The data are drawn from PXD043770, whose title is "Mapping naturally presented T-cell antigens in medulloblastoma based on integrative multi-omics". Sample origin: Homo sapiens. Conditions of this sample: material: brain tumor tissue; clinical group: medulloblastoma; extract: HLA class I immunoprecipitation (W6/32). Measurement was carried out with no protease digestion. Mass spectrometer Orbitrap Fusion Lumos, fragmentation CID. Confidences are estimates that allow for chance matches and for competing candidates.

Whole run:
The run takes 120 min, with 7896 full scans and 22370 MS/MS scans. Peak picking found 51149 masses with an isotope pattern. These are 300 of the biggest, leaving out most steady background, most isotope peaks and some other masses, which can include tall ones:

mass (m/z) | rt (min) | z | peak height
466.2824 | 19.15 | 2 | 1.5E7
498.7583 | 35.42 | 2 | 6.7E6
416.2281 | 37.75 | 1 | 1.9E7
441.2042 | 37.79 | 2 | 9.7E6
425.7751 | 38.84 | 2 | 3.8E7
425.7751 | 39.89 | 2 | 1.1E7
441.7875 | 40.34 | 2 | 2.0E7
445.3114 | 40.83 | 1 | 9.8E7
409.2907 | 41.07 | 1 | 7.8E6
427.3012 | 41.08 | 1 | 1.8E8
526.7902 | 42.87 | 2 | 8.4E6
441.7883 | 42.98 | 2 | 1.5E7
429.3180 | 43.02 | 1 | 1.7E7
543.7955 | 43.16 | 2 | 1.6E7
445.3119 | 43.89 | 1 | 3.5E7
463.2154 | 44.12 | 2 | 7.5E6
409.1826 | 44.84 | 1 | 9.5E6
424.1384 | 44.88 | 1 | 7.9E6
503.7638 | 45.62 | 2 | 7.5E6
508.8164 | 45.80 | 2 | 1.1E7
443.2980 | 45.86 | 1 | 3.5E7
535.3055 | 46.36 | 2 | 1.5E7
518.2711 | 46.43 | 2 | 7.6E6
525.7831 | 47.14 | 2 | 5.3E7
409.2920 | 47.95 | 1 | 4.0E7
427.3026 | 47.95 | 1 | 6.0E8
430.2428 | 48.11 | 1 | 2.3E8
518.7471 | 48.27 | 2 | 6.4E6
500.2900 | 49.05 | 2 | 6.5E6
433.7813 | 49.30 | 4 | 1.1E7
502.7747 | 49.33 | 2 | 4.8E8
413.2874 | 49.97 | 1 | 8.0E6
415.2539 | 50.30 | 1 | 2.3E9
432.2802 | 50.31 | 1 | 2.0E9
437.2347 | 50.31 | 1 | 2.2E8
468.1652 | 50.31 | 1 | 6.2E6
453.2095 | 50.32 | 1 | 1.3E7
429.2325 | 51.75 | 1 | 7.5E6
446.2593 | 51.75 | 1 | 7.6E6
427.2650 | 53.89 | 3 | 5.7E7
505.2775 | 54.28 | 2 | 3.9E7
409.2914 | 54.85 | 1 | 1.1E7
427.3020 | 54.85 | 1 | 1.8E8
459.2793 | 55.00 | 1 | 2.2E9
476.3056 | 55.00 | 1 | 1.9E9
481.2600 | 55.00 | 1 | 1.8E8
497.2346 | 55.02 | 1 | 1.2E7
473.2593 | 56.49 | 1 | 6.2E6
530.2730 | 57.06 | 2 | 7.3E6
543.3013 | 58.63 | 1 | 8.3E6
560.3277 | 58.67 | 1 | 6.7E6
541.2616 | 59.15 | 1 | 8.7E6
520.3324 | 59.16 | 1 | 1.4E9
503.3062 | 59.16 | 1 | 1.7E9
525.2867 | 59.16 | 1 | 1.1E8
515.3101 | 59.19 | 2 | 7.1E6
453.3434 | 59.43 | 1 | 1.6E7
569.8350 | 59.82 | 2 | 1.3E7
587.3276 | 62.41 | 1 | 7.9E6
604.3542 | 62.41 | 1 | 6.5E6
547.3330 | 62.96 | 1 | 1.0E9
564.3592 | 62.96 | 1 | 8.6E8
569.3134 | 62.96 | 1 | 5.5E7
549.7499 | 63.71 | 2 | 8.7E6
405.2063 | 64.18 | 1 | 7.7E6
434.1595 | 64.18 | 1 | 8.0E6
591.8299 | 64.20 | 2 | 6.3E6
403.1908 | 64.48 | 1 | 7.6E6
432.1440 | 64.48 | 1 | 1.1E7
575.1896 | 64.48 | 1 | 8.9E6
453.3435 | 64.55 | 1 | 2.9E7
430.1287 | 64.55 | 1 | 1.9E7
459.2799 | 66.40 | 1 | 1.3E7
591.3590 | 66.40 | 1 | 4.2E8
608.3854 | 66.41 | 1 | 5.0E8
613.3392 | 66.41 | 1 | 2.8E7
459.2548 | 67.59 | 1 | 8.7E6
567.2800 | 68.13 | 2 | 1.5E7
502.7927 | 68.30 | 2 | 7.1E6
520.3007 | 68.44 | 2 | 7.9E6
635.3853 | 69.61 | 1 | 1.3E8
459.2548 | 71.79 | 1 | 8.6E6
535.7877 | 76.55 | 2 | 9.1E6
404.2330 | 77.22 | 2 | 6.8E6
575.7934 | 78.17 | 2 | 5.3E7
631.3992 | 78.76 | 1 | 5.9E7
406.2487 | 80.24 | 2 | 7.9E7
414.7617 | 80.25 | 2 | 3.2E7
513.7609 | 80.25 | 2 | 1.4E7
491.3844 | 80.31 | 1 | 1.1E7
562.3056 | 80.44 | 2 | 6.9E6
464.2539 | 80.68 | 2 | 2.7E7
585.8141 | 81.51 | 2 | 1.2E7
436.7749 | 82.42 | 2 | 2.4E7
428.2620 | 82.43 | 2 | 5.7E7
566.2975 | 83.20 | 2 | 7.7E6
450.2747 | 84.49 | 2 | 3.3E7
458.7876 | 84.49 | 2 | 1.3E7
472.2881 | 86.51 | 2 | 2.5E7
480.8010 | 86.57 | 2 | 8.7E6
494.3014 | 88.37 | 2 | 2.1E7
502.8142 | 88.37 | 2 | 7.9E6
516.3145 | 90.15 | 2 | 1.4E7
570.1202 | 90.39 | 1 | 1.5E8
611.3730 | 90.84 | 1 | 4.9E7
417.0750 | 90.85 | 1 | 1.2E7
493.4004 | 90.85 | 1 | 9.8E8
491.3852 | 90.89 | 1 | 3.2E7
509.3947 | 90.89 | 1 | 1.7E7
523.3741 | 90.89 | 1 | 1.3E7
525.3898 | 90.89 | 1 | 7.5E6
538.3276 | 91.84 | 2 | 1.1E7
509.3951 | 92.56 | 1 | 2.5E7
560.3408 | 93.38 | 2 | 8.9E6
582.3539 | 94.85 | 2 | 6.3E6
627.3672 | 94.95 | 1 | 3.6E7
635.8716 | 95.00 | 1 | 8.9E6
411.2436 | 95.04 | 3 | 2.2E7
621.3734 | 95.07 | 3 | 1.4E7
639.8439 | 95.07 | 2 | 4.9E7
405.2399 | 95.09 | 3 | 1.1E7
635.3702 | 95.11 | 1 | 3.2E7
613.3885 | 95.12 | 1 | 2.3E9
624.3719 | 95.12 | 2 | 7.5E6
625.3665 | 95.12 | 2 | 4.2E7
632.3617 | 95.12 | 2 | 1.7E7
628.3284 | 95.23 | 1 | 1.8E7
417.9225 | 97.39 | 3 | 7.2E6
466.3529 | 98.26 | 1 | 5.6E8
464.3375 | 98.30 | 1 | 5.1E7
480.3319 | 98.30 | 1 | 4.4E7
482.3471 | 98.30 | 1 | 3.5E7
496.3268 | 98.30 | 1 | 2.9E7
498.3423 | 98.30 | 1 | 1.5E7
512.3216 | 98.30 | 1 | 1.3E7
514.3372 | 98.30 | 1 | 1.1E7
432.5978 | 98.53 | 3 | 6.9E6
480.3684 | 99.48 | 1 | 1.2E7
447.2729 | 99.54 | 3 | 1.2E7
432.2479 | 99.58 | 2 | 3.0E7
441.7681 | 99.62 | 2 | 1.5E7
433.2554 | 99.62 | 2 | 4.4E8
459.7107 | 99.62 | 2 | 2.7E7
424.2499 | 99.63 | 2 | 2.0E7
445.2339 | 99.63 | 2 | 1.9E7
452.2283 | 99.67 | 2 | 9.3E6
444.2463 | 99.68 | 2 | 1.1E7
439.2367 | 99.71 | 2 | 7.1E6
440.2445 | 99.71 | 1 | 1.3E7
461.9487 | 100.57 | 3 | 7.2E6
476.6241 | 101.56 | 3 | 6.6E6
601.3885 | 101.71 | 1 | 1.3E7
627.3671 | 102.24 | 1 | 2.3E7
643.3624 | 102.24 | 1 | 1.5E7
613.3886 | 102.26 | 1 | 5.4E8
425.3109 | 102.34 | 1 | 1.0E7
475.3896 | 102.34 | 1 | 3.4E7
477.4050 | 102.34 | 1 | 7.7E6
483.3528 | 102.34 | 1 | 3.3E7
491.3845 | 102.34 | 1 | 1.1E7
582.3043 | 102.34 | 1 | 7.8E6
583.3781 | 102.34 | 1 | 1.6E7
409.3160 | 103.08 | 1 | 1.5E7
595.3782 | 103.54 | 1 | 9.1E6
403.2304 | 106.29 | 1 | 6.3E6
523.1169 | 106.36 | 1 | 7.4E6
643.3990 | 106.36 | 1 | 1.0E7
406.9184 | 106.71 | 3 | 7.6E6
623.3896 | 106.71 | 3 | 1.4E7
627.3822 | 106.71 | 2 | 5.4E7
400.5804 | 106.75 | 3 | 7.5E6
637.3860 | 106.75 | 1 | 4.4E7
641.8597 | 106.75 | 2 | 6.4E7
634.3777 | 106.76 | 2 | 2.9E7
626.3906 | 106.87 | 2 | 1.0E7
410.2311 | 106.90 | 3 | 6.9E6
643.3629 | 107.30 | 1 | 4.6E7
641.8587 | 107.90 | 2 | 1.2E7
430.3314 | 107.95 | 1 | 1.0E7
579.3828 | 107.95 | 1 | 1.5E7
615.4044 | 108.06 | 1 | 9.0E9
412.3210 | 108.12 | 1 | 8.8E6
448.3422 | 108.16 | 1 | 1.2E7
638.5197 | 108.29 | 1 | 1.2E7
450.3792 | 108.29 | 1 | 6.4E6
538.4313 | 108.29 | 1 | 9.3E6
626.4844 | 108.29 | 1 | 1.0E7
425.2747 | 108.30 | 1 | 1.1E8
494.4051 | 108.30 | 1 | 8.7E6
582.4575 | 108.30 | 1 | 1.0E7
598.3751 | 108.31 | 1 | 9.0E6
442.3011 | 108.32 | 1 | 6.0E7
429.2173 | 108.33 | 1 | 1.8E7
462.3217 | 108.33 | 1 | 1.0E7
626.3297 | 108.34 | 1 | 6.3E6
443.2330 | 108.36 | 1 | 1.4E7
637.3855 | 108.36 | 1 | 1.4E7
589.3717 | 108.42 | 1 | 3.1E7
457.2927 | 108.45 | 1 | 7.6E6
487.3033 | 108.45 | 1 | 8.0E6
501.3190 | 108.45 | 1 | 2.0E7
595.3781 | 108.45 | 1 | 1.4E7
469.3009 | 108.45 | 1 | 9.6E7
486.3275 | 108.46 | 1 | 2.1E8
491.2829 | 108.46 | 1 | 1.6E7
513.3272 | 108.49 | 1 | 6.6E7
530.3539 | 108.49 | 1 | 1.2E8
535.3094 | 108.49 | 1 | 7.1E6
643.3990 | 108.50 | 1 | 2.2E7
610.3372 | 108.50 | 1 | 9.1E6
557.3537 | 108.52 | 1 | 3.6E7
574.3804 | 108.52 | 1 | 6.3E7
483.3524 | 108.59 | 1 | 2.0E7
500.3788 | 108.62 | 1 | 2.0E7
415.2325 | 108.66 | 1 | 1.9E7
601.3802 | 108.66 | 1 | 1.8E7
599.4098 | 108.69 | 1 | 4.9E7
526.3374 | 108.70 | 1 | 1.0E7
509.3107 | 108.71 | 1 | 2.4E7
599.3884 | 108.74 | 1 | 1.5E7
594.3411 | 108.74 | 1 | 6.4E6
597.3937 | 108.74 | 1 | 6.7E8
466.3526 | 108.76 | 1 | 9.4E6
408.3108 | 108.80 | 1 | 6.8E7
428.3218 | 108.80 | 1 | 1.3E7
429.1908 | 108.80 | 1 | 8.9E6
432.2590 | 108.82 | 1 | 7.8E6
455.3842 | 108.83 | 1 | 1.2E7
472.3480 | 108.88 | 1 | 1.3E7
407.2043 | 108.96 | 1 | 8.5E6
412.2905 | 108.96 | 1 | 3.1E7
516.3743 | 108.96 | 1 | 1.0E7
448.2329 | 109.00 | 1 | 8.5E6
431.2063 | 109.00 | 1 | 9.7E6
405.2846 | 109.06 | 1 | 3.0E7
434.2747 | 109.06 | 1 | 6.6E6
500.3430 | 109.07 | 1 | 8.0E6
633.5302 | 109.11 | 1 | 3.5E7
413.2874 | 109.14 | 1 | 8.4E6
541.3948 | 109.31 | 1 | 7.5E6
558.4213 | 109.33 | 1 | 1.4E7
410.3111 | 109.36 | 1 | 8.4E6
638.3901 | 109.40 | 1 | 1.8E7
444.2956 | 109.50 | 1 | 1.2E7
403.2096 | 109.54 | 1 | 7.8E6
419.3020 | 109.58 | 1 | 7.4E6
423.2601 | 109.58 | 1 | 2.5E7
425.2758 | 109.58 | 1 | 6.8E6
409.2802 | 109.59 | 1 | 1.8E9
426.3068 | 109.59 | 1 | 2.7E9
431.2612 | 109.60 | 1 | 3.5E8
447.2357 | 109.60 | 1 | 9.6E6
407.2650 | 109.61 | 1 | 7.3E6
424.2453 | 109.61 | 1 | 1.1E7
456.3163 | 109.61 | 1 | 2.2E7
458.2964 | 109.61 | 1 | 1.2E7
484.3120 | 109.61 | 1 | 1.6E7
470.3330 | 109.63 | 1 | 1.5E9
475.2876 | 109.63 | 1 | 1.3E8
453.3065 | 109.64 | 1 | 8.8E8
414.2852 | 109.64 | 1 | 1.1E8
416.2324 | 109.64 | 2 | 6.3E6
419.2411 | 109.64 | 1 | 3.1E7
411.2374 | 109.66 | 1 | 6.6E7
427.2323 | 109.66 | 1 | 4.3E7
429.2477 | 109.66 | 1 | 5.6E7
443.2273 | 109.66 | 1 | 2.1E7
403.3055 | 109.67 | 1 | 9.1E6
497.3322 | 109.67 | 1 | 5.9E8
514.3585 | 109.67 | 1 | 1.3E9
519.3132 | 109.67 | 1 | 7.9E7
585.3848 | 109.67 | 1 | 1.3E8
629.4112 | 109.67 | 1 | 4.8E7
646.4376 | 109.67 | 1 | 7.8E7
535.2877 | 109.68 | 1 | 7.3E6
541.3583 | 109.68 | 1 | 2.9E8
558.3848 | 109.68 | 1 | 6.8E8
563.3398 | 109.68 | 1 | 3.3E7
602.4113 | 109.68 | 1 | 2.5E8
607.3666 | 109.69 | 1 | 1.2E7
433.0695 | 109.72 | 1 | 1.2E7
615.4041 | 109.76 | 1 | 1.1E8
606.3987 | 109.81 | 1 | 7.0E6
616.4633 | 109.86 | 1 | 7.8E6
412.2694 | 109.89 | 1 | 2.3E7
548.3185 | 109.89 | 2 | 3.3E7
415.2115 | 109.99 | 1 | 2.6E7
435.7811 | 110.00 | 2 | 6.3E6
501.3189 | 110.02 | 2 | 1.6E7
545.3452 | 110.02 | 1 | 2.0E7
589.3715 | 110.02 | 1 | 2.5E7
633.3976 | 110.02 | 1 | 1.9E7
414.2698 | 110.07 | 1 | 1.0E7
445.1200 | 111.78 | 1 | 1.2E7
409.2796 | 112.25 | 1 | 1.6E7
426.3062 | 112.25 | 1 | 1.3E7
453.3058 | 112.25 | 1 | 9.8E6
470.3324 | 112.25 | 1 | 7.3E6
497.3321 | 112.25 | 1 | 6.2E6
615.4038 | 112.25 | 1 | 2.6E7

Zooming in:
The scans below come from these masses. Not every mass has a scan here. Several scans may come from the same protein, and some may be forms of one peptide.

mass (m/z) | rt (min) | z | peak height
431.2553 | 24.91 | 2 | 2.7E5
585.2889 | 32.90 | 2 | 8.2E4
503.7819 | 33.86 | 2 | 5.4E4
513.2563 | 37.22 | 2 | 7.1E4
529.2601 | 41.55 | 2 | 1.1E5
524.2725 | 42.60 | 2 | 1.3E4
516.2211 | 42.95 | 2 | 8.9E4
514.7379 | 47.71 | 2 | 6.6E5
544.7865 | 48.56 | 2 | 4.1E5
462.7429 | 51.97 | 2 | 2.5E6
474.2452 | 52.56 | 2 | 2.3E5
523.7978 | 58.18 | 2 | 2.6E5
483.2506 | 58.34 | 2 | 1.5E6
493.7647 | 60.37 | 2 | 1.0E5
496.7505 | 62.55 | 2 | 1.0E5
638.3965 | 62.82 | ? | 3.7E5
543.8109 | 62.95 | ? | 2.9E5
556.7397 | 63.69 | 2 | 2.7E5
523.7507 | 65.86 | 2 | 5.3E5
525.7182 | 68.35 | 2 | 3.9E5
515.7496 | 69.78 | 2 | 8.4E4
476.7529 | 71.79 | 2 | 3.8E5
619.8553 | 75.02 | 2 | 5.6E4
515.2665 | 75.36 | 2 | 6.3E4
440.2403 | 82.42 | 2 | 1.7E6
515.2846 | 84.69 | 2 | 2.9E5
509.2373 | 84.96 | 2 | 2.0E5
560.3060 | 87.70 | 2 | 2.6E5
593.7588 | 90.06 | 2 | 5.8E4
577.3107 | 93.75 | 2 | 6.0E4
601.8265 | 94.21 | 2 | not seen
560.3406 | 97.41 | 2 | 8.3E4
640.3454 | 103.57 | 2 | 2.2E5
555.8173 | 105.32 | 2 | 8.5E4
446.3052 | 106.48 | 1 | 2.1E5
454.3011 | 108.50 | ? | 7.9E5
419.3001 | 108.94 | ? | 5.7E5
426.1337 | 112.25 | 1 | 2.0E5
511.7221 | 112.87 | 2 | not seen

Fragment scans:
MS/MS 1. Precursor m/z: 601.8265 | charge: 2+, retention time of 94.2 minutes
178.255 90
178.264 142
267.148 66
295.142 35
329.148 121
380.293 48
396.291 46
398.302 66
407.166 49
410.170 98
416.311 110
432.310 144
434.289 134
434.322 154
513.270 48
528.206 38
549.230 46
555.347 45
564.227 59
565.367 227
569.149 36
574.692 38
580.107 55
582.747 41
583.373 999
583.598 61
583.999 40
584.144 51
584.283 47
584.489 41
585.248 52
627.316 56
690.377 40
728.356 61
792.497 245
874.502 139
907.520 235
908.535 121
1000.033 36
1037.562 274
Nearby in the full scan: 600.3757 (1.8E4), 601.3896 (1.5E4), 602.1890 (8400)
Peaks accounted for:
329.148  y2
513.270  y4
627.316  y5
728.356  y6
690.377  b6
874.502  b8
1037.562  b9
Sequence: VYVLTNLAYF - confident, 99%

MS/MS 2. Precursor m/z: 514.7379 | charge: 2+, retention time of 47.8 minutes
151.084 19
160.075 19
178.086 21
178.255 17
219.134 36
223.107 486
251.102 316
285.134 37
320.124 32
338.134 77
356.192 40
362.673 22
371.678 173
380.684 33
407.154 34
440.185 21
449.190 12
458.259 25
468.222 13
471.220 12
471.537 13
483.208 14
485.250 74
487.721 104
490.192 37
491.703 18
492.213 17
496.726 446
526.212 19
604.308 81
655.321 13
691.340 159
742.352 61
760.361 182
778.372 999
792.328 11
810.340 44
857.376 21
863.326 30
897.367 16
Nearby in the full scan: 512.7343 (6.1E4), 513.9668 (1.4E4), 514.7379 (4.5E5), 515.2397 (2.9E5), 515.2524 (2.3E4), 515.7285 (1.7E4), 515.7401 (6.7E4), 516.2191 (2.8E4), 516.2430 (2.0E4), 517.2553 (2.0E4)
Peaks accounted for:
219.134  y2
356.192  y3
604.308  y5
691.340  y6
778.372  y7
471.220  y8(2+)
251.102  b2
338.134  b3
526.212  b5
810.340  b7
897.367  b8
449.190  b8(2+)
485.250  y4-18
760.361  y7-18
380.684  y7-18(2+)
320.124  b3-18
407.154  b4-18
792.328  b7-18
440.185  b8-18(2+)
223.107  a2
285.134  internal FH
Sequence: SYSSTFHSL - confident, 99%

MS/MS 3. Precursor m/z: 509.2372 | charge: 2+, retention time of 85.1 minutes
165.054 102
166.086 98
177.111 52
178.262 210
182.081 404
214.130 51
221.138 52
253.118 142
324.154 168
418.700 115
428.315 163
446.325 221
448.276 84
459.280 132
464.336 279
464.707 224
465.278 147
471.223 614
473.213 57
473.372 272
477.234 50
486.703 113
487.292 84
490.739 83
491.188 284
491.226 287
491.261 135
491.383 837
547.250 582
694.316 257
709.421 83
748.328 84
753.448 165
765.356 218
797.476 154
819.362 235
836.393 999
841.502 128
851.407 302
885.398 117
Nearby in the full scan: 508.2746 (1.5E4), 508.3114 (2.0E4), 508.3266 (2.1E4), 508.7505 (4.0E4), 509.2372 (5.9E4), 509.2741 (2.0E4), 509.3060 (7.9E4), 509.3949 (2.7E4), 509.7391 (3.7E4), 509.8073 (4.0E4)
Peaks accounted for:
182.081  y1
253.118  y2
324.154  y3
471.223  y4
547.250  b5
694.316  b6
765.356  b7
836.393  b8
748.328  b7-17
819.362  b8-17
Sequence: NAFDVFAAY - confident, 99%

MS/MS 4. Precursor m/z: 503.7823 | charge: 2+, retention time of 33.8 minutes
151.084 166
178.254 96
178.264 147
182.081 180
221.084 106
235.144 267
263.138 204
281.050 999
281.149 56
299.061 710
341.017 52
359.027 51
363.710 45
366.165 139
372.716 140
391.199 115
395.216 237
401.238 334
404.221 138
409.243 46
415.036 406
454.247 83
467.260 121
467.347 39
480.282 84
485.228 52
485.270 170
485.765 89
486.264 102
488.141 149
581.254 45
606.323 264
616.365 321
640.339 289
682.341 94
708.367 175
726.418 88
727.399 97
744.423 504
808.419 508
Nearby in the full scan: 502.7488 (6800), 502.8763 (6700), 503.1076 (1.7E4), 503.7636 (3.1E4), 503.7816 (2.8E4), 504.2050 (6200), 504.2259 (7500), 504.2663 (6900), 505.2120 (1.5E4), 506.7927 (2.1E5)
Peaks accounted for:
401.238  y4
616.365  y6
744.423  y7
372.716  y7(2+)
454.247  y8(2+)
263.138  b2
391.199  b3
606.323  b5
726.418  y7-18
727.399  y7-17
363.710  y7-18(2+)
235.144  a2
Sequence: VYQSKPATL - confident, 99%

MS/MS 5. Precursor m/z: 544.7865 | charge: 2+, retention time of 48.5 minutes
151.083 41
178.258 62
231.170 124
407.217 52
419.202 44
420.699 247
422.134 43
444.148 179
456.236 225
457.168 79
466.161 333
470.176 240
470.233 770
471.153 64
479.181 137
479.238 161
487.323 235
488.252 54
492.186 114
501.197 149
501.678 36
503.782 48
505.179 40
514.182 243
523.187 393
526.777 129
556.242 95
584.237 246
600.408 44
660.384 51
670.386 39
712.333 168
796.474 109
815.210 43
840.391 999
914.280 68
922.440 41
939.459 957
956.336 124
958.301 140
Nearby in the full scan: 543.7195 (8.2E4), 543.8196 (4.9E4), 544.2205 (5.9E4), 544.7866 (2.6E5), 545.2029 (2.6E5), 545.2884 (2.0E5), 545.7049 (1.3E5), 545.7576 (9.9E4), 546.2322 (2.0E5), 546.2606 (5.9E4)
Peaks accounted for:
231.170  y2
487.323  y4
600.408  y5
479.238  b8(2+)
471.153  b4-18
584.237  b5-18
712.333  b6-18
840.391  b7-18
420.699  b7-18(2+)
939.459  b8-18
470.233  b8-18(2+)
Sequence: EPDM(+15.99)IKQVL - confident, 99%

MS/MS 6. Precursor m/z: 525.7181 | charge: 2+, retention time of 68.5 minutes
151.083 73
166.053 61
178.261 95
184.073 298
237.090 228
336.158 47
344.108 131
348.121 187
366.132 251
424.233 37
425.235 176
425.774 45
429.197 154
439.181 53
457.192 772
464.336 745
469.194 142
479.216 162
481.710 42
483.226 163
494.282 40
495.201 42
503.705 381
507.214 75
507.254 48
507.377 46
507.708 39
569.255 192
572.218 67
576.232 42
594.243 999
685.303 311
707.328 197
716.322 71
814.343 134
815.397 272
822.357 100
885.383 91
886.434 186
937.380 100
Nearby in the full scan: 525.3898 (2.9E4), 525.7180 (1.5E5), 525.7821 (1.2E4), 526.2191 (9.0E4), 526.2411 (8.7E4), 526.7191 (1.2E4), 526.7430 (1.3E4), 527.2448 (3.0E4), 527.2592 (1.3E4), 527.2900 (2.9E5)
Peaks accounted for:
166.053  y1
237.090  y2
366.132  y3
479.216  y4
594.243  y5
707.328  y6
822.357  y7
937.380  y8
344.108  b3
457.192  b4
572.218  b5
685.303  b6
814.343  b7
885.383  b8
348.121  y3-18
576.232  y5-18
439.181  b4-18
429.197  a4
Sequence: (+42.01)-ADDIDIEAM(+15.99) - confident, 99%
Probable co-eluting peptide: DPNLEFVAM(+15.99) (2+, m/z 526.24): y3 336.158, y4 483.226, b5 569.255, b6 716.322, b7 815.397, b8 886.434

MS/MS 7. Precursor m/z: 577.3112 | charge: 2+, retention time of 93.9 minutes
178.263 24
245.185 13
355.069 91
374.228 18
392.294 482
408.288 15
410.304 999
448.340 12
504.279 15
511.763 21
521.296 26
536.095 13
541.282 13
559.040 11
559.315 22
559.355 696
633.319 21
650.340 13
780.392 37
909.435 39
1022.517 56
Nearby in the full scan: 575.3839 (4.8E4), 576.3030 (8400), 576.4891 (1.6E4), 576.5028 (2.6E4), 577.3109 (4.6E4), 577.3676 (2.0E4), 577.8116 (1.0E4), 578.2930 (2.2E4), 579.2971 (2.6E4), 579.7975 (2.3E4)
Peaks accounted for:
245.185  y2
374.228  y3
521.296  y4
650.340  y5
504.279  b4
633.319  b5
780.392  b6
909.435  b7
1022.517  b8
Sequence: VYLQEFELL - probable, 90%

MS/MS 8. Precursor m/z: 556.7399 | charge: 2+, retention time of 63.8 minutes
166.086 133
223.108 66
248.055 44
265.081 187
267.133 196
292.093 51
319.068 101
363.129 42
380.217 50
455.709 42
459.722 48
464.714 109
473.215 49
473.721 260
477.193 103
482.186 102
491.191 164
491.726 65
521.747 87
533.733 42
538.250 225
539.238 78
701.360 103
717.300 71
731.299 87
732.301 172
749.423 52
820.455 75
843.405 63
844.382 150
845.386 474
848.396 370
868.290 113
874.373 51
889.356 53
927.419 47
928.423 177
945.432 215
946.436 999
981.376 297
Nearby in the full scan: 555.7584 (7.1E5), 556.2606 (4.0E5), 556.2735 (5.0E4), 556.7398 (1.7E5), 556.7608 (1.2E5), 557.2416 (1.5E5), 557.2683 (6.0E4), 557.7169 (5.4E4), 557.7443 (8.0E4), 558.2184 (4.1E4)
Peaks accounted for: none
Sequence: unidentified

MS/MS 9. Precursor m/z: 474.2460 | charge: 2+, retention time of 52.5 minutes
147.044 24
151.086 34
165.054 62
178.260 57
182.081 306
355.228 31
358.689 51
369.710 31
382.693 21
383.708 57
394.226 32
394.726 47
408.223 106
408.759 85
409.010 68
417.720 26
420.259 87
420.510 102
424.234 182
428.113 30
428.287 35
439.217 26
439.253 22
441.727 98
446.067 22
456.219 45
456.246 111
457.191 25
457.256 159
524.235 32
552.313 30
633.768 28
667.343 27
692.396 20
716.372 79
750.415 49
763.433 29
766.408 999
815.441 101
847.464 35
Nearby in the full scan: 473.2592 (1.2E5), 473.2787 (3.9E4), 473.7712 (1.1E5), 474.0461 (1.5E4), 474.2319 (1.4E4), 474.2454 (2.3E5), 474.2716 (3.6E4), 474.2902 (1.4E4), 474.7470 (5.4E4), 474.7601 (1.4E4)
Peaks accounted for:
182.081  y1
524.235  y4
552.313  b6
667.343  b7
766.408  b8
Sequence: LPAAAQDVY - confident, 99%

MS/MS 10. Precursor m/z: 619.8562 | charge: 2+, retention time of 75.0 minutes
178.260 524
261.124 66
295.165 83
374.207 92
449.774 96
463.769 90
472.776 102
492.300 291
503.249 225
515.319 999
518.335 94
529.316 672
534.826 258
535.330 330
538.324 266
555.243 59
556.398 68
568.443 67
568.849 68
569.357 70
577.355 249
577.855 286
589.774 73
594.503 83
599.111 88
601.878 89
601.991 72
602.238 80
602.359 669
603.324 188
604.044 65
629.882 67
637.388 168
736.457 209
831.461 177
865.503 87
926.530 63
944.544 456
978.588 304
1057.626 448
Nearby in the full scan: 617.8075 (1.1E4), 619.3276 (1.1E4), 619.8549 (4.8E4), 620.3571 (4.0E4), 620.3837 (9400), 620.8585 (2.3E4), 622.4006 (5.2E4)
Peaks accounted for:
295.165  y2
637.388  y5
736.457  y6
865.503  y7
978.588  y8
538.324  y9(2+)
261.124  b2
374.207  b3
503.249  b4
831.461  b7
944.544  b8
472.776  b8(2+)
1057.626  b9
529.316  b9(2+)
518.335  y4-18
926.530  b8-18
463.769  b8-18(2+)
Sequence: YPLEVTKLIY - confident, 99%

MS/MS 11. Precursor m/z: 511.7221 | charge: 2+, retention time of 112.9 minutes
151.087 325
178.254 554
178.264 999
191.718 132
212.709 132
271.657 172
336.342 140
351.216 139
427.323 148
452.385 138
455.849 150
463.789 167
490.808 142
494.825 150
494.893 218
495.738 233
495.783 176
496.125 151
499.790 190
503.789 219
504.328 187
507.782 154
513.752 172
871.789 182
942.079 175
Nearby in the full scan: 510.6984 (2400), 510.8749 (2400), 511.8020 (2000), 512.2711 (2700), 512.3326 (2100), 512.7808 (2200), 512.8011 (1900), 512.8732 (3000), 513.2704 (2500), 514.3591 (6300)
Peaks accounted for: none
Sequence: unknown

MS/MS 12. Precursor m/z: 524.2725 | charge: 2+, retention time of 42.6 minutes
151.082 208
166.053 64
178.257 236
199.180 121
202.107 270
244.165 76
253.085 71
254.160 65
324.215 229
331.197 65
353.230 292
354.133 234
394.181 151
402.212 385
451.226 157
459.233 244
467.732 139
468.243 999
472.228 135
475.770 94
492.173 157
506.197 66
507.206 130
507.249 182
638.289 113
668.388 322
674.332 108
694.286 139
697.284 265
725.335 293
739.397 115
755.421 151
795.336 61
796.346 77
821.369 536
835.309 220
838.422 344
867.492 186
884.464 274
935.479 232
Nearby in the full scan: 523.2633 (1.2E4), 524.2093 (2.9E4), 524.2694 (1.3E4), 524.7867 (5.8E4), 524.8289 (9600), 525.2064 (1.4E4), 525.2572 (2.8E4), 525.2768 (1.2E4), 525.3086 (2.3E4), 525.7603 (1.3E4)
Peaks accounted for:
244.165  y2
331.197  y3
674.332  y6
821.369  y7
467.732  y8(2+)
199.180  a2
Sequence: ILM(+15.99)DDLSPK - probable, 90%
Probable co-eluting peptide: RPVPFASEM(+15.99) (2+, m/z 525.26): y1 166.053, b2 254.160, b3 353.230, b6 668.388, y6 697.284, b7 755.421, b8 884.464

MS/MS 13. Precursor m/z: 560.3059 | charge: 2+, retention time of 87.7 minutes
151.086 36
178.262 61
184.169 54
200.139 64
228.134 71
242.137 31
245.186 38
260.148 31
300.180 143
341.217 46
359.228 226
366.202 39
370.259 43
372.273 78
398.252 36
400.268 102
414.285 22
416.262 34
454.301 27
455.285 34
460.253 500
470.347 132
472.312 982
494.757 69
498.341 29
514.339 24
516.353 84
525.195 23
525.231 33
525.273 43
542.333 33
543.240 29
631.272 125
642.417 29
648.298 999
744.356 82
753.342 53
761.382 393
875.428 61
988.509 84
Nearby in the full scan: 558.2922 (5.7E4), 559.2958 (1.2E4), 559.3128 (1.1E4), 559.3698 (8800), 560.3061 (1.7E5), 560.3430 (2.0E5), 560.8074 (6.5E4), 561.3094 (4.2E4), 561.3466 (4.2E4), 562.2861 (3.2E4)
Peaks accounted for:
245.186  y2
359.228  y3
472.312  y4
642.417  y6
648.298  b6
761.382  b7
875.428  b8
988.509  b9
341.217  y3-18
454.301  y4-18
455.285  y4-17
631.272  b6-17
744.356  b7-17
200.139  internal IN-28
228.134  internal IN
Sequence: AYNEGIINLL - probable, 90% or ANDSFLIGGLL - unlikely, 10%

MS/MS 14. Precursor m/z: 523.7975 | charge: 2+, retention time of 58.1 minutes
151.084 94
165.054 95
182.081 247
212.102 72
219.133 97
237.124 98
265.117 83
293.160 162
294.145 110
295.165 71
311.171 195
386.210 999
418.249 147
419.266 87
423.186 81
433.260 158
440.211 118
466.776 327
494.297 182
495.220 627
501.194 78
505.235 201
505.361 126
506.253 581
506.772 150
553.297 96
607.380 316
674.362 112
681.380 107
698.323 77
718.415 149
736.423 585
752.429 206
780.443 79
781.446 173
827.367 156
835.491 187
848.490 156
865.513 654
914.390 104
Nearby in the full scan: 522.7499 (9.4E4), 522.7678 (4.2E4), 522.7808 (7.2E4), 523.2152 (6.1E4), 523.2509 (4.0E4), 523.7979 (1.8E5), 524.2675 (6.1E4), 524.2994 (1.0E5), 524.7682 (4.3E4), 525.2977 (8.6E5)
Peaks accounted for:
182.081  y1
295.165  y2
494.297  y4
607.380  y5
736.423  y6
835.491  y7
418.249  y7(2+)
466.776  y8(2+)
212.102  b2
311.171  b3
440.211  b4
553.297  b5
752.429  b7
865.513  b8
433.260  b8(2+)
718.415  y6-18
293.160  b3-18
294.145  b3-17
423.186  b4-17
848.490  b8-17
Sequence: NPVELKALY - confident, 99%

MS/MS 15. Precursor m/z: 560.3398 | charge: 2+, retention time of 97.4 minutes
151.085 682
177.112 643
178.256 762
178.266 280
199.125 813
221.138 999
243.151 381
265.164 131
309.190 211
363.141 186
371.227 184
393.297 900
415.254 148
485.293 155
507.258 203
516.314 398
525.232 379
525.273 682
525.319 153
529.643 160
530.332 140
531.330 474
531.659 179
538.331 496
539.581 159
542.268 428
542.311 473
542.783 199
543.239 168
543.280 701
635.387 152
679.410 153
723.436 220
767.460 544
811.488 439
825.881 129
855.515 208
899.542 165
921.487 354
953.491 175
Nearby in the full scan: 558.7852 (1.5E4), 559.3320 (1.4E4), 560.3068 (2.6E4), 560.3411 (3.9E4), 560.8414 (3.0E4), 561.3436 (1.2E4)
Peaks accounted for: none
Sequence: none found

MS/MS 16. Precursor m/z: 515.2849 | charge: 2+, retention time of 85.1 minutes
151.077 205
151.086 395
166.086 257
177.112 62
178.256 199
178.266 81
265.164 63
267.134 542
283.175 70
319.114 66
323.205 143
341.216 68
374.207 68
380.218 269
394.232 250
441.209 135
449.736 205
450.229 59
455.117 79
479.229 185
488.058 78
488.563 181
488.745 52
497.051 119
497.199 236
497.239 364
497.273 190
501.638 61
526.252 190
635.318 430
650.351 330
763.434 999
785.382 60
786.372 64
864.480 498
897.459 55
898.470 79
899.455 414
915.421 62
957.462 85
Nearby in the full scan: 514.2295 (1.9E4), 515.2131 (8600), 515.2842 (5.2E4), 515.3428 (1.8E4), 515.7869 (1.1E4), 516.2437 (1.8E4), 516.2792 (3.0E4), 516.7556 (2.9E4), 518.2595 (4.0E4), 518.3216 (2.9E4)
Peaks accounted for:
166.086  y1
267.134  y2
380.218  y3
650.351  b6
763.434  b7
864.480  b8
898.470  y8-18
899.455  y8-17
341.216  internal NLI
Sequence: LPDPNLITF - likely, 70%

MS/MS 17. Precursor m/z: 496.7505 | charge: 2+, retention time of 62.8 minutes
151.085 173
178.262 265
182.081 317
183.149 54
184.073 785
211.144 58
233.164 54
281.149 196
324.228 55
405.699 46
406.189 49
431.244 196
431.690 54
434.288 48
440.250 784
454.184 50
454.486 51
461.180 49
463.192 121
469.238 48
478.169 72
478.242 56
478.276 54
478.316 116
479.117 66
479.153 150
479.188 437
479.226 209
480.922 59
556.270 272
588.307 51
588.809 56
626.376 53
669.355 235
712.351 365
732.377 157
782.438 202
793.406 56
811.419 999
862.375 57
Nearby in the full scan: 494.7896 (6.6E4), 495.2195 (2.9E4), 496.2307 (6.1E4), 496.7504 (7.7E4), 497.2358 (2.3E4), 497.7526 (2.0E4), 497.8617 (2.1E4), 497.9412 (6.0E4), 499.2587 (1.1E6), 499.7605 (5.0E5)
Peaks accounted for:
182.081  y1
281.149  y2
712.351  b7
811.419  b8
793.406  b8-18
Sequence: EPESLGVVY - probable, 90%

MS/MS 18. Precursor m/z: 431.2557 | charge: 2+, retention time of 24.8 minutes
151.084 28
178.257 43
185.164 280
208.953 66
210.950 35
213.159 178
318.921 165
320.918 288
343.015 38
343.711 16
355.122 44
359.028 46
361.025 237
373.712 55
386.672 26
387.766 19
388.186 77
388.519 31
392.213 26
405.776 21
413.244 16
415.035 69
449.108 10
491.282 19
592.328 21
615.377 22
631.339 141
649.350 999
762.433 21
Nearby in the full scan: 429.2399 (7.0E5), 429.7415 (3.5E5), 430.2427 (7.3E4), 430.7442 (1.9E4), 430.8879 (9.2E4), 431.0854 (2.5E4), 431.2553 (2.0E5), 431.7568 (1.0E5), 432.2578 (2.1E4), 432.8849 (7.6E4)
Peaks accounted for:
392.213  y4
491.282  y5
592.328  y6
649.350  y7
762.433  y8
213.159  b2
631.339  y7-18
185.164  a2
Sequence: VIGTVTSGK - confident, 99%

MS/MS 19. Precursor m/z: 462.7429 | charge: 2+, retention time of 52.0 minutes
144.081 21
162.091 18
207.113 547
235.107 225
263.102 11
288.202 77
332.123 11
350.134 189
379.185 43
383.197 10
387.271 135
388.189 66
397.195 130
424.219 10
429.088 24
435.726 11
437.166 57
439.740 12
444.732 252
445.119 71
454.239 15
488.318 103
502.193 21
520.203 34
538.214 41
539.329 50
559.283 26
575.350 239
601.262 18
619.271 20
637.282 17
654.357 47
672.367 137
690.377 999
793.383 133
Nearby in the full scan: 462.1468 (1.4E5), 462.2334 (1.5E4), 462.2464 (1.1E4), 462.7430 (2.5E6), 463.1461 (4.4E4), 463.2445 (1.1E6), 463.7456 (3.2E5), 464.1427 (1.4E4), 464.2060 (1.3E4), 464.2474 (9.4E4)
Peaks accounted for:
288.202  y2
387.271  y3
488.318  y4
575.350  y5
690.377  y6
235.107  b2
350.134  b3
437.166  b4
538.214  b5
637.282  b6
793.383  b7
397.195  b7(2+)
672.367  y6-18
332.123  b3-18
520.203  b5-18
619.271  b6-18
388.189  b7-18(2+)
207.113  a2
263.102  internal FD
Sequence: SFDSTVRL - confident, 99%

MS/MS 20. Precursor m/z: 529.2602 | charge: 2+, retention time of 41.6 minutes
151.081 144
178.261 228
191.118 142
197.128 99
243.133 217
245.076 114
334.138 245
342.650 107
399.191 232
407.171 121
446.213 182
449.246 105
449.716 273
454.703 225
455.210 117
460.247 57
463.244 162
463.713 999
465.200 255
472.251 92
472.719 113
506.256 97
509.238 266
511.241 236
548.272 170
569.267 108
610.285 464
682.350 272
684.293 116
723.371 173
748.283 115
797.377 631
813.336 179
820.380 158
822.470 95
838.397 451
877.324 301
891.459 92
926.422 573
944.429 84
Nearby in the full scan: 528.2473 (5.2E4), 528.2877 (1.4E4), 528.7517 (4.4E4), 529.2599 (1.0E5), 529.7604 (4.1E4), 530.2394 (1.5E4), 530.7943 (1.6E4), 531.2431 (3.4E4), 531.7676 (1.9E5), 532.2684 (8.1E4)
Peaks accounted for: none
Sequence: no confident match
Seems to contain ions of: AFDLTKTNM(+15.99) (2+, m/z 528.75): b3 334.138, y4 509.238, b5 548.272, y5 610.285, y6 723.371, y7 838.397, b8 891.459

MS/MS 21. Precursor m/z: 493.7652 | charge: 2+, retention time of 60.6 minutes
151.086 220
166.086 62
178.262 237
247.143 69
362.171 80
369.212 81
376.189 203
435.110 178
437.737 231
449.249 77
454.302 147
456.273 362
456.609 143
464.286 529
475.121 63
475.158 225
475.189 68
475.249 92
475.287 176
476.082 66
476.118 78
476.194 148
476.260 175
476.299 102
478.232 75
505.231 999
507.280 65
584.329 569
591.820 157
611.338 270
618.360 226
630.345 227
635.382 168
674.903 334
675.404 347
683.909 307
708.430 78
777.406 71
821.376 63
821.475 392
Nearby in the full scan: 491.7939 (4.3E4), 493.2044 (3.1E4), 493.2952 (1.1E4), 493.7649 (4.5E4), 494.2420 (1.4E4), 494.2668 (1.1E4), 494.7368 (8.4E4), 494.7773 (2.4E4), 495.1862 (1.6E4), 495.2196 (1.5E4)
Peaks accounted for:
376.189  y3
505.231  y4
611.338  b6
821.475  b8
464.286  b5-18
369.212  internal PTAV
Sequence: LPTAVEPLM(+15.99) - likely, 75%

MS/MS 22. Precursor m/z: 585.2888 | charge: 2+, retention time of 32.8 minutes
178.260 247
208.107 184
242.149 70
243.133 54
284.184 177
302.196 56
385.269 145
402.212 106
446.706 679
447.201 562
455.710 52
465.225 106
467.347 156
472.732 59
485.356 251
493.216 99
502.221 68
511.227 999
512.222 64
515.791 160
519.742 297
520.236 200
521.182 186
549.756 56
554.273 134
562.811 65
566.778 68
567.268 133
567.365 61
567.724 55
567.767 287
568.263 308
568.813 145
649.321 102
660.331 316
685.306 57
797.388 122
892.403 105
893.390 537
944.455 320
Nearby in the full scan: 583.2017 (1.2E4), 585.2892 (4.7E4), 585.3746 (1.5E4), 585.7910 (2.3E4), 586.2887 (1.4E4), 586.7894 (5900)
Peaks accounted for:
660.331  y5
797.388  y6
944.455  y7
472.732  y7(2+)
455.710  b7(2+)
519.742  b8(2+)
242.149  y2-18
243.133  y2-17
208.107  b2-18
493.216  b4-17
649.321  b5-17
892.403  b7-18
893.390  b7-17
446.706  b7-18(2+)
447.201  b7-17(2+)
511.227  b8-17(2+)
Sequence: QPFHREDQL - confident, 99%

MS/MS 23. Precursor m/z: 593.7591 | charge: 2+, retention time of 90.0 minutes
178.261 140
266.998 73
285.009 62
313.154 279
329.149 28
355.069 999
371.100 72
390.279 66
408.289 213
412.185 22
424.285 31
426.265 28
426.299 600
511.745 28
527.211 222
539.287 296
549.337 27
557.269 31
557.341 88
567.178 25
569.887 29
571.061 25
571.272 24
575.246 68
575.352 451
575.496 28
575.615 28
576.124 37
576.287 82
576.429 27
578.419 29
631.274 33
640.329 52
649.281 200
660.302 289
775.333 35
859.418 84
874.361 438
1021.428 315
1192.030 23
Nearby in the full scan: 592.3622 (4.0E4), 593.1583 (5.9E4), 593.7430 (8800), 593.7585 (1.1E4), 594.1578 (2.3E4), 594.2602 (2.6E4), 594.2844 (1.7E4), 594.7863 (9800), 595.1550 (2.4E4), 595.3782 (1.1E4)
Peaks accounted for:
313.154  y2
660.302  y5
775.333  y6
412.185  b3
527.211  b4
874.361  b7
1021.428  b8
Sequence: FYTDPSYFF - confident, 99%

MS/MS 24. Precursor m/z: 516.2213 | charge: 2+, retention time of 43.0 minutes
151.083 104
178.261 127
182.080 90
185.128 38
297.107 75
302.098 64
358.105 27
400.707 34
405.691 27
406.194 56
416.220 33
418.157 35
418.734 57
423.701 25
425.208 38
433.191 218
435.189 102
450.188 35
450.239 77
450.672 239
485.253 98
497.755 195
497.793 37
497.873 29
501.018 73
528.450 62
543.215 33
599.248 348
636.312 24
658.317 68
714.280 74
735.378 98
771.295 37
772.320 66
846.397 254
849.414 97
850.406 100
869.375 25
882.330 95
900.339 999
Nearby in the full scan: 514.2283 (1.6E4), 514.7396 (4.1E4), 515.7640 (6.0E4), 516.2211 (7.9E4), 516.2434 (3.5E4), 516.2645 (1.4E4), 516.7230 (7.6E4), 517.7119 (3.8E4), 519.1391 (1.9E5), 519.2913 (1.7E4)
Peaks accounted for:
433.191  y4
599.248  b5
714.280  b6
771.295  b7
900.339  b8
882.330  b8-18
302.098  internal DGE
Sequence: M(+15.99)PEPQDGEL - confident, 99%

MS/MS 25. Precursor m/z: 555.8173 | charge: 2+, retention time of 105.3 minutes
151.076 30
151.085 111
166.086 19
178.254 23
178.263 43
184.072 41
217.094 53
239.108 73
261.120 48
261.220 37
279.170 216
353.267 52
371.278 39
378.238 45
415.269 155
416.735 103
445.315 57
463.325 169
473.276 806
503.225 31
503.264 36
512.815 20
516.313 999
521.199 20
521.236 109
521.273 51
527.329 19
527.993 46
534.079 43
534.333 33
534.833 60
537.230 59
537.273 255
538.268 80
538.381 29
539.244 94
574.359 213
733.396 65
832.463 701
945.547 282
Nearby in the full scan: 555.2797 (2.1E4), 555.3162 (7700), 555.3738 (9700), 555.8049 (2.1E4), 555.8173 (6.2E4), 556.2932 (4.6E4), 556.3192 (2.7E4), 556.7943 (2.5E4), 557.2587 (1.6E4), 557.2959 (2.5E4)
Peaks accounted for:
166.086  y1
279.170  y2
378.238  y3
574.359  y5
537.273  b4
733.396  b6
832.463  b7
945.547  b8
473.276  b4-64
Sequence: M(+15.99)YIIPVVLF - confident, 99%

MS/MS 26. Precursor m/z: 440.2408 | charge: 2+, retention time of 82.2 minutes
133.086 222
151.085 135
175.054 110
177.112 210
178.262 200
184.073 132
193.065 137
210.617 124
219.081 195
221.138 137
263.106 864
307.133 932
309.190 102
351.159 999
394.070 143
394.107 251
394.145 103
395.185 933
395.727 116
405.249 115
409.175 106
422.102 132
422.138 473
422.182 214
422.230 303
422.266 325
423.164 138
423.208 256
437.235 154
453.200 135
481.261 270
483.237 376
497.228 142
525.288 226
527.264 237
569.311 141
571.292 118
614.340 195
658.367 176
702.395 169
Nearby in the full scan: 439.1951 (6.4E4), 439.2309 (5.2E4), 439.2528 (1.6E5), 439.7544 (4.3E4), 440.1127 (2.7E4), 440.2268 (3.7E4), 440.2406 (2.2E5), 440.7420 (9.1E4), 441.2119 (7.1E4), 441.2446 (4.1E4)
Peaks accounted for: none
Sequence: unknown

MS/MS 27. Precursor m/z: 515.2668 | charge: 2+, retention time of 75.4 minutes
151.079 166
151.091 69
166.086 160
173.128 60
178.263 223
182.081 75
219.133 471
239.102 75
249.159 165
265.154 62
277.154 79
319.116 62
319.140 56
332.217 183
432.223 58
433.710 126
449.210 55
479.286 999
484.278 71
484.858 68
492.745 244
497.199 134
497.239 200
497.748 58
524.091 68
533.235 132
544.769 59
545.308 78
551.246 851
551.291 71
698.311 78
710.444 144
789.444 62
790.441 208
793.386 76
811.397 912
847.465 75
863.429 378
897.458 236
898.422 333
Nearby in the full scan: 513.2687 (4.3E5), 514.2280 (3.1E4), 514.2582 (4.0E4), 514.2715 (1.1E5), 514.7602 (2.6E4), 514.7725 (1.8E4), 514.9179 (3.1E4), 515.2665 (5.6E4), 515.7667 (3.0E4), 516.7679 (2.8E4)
Peaks accounted for:
219.133  y2
332.217  y3
479.286  y4
551.246  b5
698.311  b6
811.397  b7
898.422  b8
533.235  b5-18
793.386  b7-18
Sequence: AYTSQFISL - confident, 98%

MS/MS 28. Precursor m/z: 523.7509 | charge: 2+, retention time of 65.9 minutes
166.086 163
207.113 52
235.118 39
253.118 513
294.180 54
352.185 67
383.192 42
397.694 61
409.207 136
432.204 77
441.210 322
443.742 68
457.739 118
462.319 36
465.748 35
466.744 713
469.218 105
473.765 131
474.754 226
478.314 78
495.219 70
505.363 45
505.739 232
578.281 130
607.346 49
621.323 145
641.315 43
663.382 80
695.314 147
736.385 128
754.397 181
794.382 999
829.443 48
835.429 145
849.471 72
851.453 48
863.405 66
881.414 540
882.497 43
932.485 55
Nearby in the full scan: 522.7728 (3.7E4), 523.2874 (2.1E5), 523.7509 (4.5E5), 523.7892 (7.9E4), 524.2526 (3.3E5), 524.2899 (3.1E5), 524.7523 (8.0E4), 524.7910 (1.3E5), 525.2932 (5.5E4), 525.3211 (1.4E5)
Peaks accounted for:
166.086  y1
253.118  y2
352.185  y3
578.281  y5
235.118  b2
469.218  b4
695.314  b6
794.382  b7
397.694  b7(2+)
881.414  b8
441.210  b8(2+)
863.405  b8-18
432.204  b8-18(2+)
Sequence: HPSFPEVSF - confident, 99%
Probable co-eluting peptide: LPGDFREVL (2+, m/z 523.29): b4 383.192, y5 663.382, y7 835.429, y8 932.485

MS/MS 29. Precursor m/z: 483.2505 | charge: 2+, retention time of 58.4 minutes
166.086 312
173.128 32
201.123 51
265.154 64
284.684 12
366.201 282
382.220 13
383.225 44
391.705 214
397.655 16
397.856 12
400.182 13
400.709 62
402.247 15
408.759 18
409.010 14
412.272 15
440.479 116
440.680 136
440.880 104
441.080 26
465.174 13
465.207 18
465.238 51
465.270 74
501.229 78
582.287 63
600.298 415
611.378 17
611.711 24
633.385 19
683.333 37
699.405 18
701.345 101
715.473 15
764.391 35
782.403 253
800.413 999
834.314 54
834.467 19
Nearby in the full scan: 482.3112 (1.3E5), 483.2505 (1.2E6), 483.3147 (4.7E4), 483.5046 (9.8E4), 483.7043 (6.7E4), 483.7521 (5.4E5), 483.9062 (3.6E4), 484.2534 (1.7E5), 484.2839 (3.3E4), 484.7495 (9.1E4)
Peaks accounted for:
166.086  y1
265.154  y2
366.201  y3
465.270  y4
400.182  b4
501.229  b5
600.298  b6
701.345  b7
800.413  b8
582.287  b6-18
683.333  b7-18
782.403  b8-18
173.128  internal TV-28
201.123  internal TV
Sequence: SPQSTVTVF - confident, 99%

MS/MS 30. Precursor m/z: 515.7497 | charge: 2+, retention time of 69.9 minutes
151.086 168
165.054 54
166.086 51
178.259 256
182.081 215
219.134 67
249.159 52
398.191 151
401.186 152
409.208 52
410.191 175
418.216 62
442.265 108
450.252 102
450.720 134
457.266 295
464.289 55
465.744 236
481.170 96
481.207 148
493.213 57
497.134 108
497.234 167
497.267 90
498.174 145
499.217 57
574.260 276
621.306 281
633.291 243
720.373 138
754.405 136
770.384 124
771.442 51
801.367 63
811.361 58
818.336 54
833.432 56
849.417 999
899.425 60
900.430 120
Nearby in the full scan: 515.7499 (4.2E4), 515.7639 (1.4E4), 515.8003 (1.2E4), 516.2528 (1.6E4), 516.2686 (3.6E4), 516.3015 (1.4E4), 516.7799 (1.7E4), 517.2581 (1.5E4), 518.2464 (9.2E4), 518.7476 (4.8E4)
Peaks accounted for:
182.081  y1
410.191  y3
818.336  y7
621.306  b6
720.373  b7
849.417  b8
Sequence: LVFGGM(+15.99)VEY - confident, 99%

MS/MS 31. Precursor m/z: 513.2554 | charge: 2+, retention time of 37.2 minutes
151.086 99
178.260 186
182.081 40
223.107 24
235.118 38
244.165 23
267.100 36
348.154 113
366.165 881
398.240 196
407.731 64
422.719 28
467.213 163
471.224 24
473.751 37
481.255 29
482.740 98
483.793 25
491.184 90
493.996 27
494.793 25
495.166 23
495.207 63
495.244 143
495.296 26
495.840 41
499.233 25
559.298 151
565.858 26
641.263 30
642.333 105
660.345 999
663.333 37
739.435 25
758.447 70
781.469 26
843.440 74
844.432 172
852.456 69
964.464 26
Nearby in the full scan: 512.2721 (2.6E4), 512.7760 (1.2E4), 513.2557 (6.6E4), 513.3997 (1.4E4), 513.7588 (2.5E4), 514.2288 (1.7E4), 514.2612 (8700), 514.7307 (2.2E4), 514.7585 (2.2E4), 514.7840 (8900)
Peaks accounted for:
182.081  y1
366.165  y3
467.213  y4
663.333  y6
235.118  b2
559.298  b5
660.345  b6
844.432  b8
422.719  b8(2+)
348.154  y3-18
642.333  b6-18
Sequence: HPQPVTPSY - confident, 99%

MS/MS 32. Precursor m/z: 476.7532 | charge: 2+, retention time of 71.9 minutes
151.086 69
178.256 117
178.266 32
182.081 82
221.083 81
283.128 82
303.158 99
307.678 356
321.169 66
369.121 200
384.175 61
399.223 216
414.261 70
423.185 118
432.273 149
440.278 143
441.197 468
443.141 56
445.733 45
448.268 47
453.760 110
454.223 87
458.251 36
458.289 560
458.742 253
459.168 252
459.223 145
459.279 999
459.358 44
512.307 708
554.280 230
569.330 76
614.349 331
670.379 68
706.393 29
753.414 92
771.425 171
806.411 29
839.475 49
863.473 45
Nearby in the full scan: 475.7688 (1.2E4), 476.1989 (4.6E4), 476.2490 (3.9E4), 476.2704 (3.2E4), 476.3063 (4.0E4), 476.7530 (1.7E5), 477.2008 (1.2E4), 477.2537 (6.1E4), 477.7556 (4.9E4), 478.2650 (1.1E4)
Peaks accounted for:
182.081  y1
283.128  y2
384.175  y3
441.197  y4
554.280  y5
399.223  b4
512.307  b5
569.330  b6
670.379  b7
771.425  b8
423.185  y4-18
753.414  b8-18
Sequence: IGIDLGTTY - confident, 99%

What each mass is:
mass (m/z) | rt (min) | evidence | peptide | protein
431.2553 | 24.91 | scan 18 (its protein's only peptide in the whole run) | VIGTVTSGK | SERPINC1 (rests on one peptide)
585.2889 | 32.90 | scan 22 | QPFHREDQL | ERCC2
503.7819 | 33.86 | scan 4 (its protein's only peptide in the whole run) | VYQSKPATL | MTNAP1 (rests on one peptide)
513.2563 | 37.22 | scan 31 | HPQPVTPSY | WASF3
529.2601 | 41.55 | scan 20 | unknown | -
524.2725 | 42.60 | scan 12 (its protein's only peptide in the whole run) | ILM(+15.99)DDLSPK | PABIR2 (rests on one peptide)
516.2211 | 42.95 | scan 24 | M(+15.99)PEPQDGEL | VAT1L
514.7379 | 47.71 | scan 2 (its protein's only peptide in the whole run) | SYSSTFHSL | NBPF8 (or a close relative) (rests on one peptide)
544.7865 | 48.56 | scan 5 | EPDM(+15.99)IKQVL | TBXAS1
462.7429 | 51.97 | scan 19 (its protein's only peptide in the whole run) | SFDSTVRL | TBL1Y (or a close relative) (rests on one peptide)
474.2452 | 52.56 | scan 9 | LPAAAQDVY | RPN1
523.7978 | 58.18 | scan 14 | NPVELKALY | MACF1 (or a close relative)
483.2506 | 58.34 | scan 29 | SPQSTVTVF | HIF1A
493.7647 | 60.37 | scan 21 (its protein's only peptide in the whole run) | LPTAVEPLM(+15.99) (uncertain) | PHF3, if the peptide is right (rests on one peptide)
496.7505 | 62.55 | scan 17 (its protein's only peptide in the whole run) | EPESLGVVY | RNF113A (rests on one peptide)
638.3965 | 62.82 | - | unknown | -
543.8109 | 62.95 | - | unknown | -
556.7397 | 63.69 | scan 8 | unknown | -
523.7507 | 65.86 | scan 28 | HPSFPEVSF | INSR
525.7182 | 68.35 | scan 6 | (+42.01)-ADDIDIEAM(+15.99) | RBM39
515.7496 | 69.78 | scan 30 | LVFGGM(+15.99)VEY | HCFC1 (or a close relative)
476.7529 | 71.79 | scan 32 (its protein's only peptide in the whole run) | IGIDLGTTY | HSPA2 (or a close relative) (rests on one peptide)
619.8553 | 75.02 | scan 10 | YPLEVTKLIY | ERCC2
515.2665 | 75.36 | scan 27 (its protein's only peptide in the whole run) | AYTSQFISL | GFPT2 (rests on one peptide)
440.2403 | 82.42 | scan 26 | unknown | -
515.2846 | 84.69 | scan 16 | LPDPNLITF (uncertain) | ABR, if the peptide is right
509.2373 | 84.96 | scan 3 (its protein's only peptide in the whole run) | NAFDVFAAY | TOB1 (rests on one peptide)
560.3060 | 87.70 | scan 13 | AYNEGIINLL | PICALM
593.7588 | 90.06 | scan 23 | FYTDPSYFF | WASF3 (or a close relative)
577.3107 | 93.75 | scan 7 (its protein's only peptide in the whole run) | VYLQEFELL | WASHC4 (rests on one peptide)
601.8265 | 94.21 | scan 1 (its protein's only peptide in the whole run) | VYVLTNLAYF | SLC7A5 (rests on one peptide)
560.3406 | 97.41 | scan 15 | unknown | -
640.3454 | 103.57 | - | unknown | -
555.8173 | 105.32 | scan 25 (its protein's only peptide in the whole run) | M(+15.99)YIIPVVLF | EMC10 (rests on one peptide)
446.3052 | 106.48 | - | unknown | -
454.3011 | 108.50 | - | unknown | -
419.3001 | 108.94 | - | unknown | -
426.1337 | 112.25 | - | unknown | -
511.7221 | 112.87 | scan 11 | unknown | -

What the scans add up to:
- Scans 10 and 22: 2 peptides of General transcription and DNA repair factor IIH helicase subunit XPD (ERCC2, P18074). These scans cover residues 63-72 and 726-734 of its 760 residues.
- Scans 23 and 31: 2 peptides of Actin-binding protein WASF3 (WASF3, Q9UPY6). These scans cover residues 150-158 and 259-267 of its 502 residues. 1 of the peptides could also come from a close relative.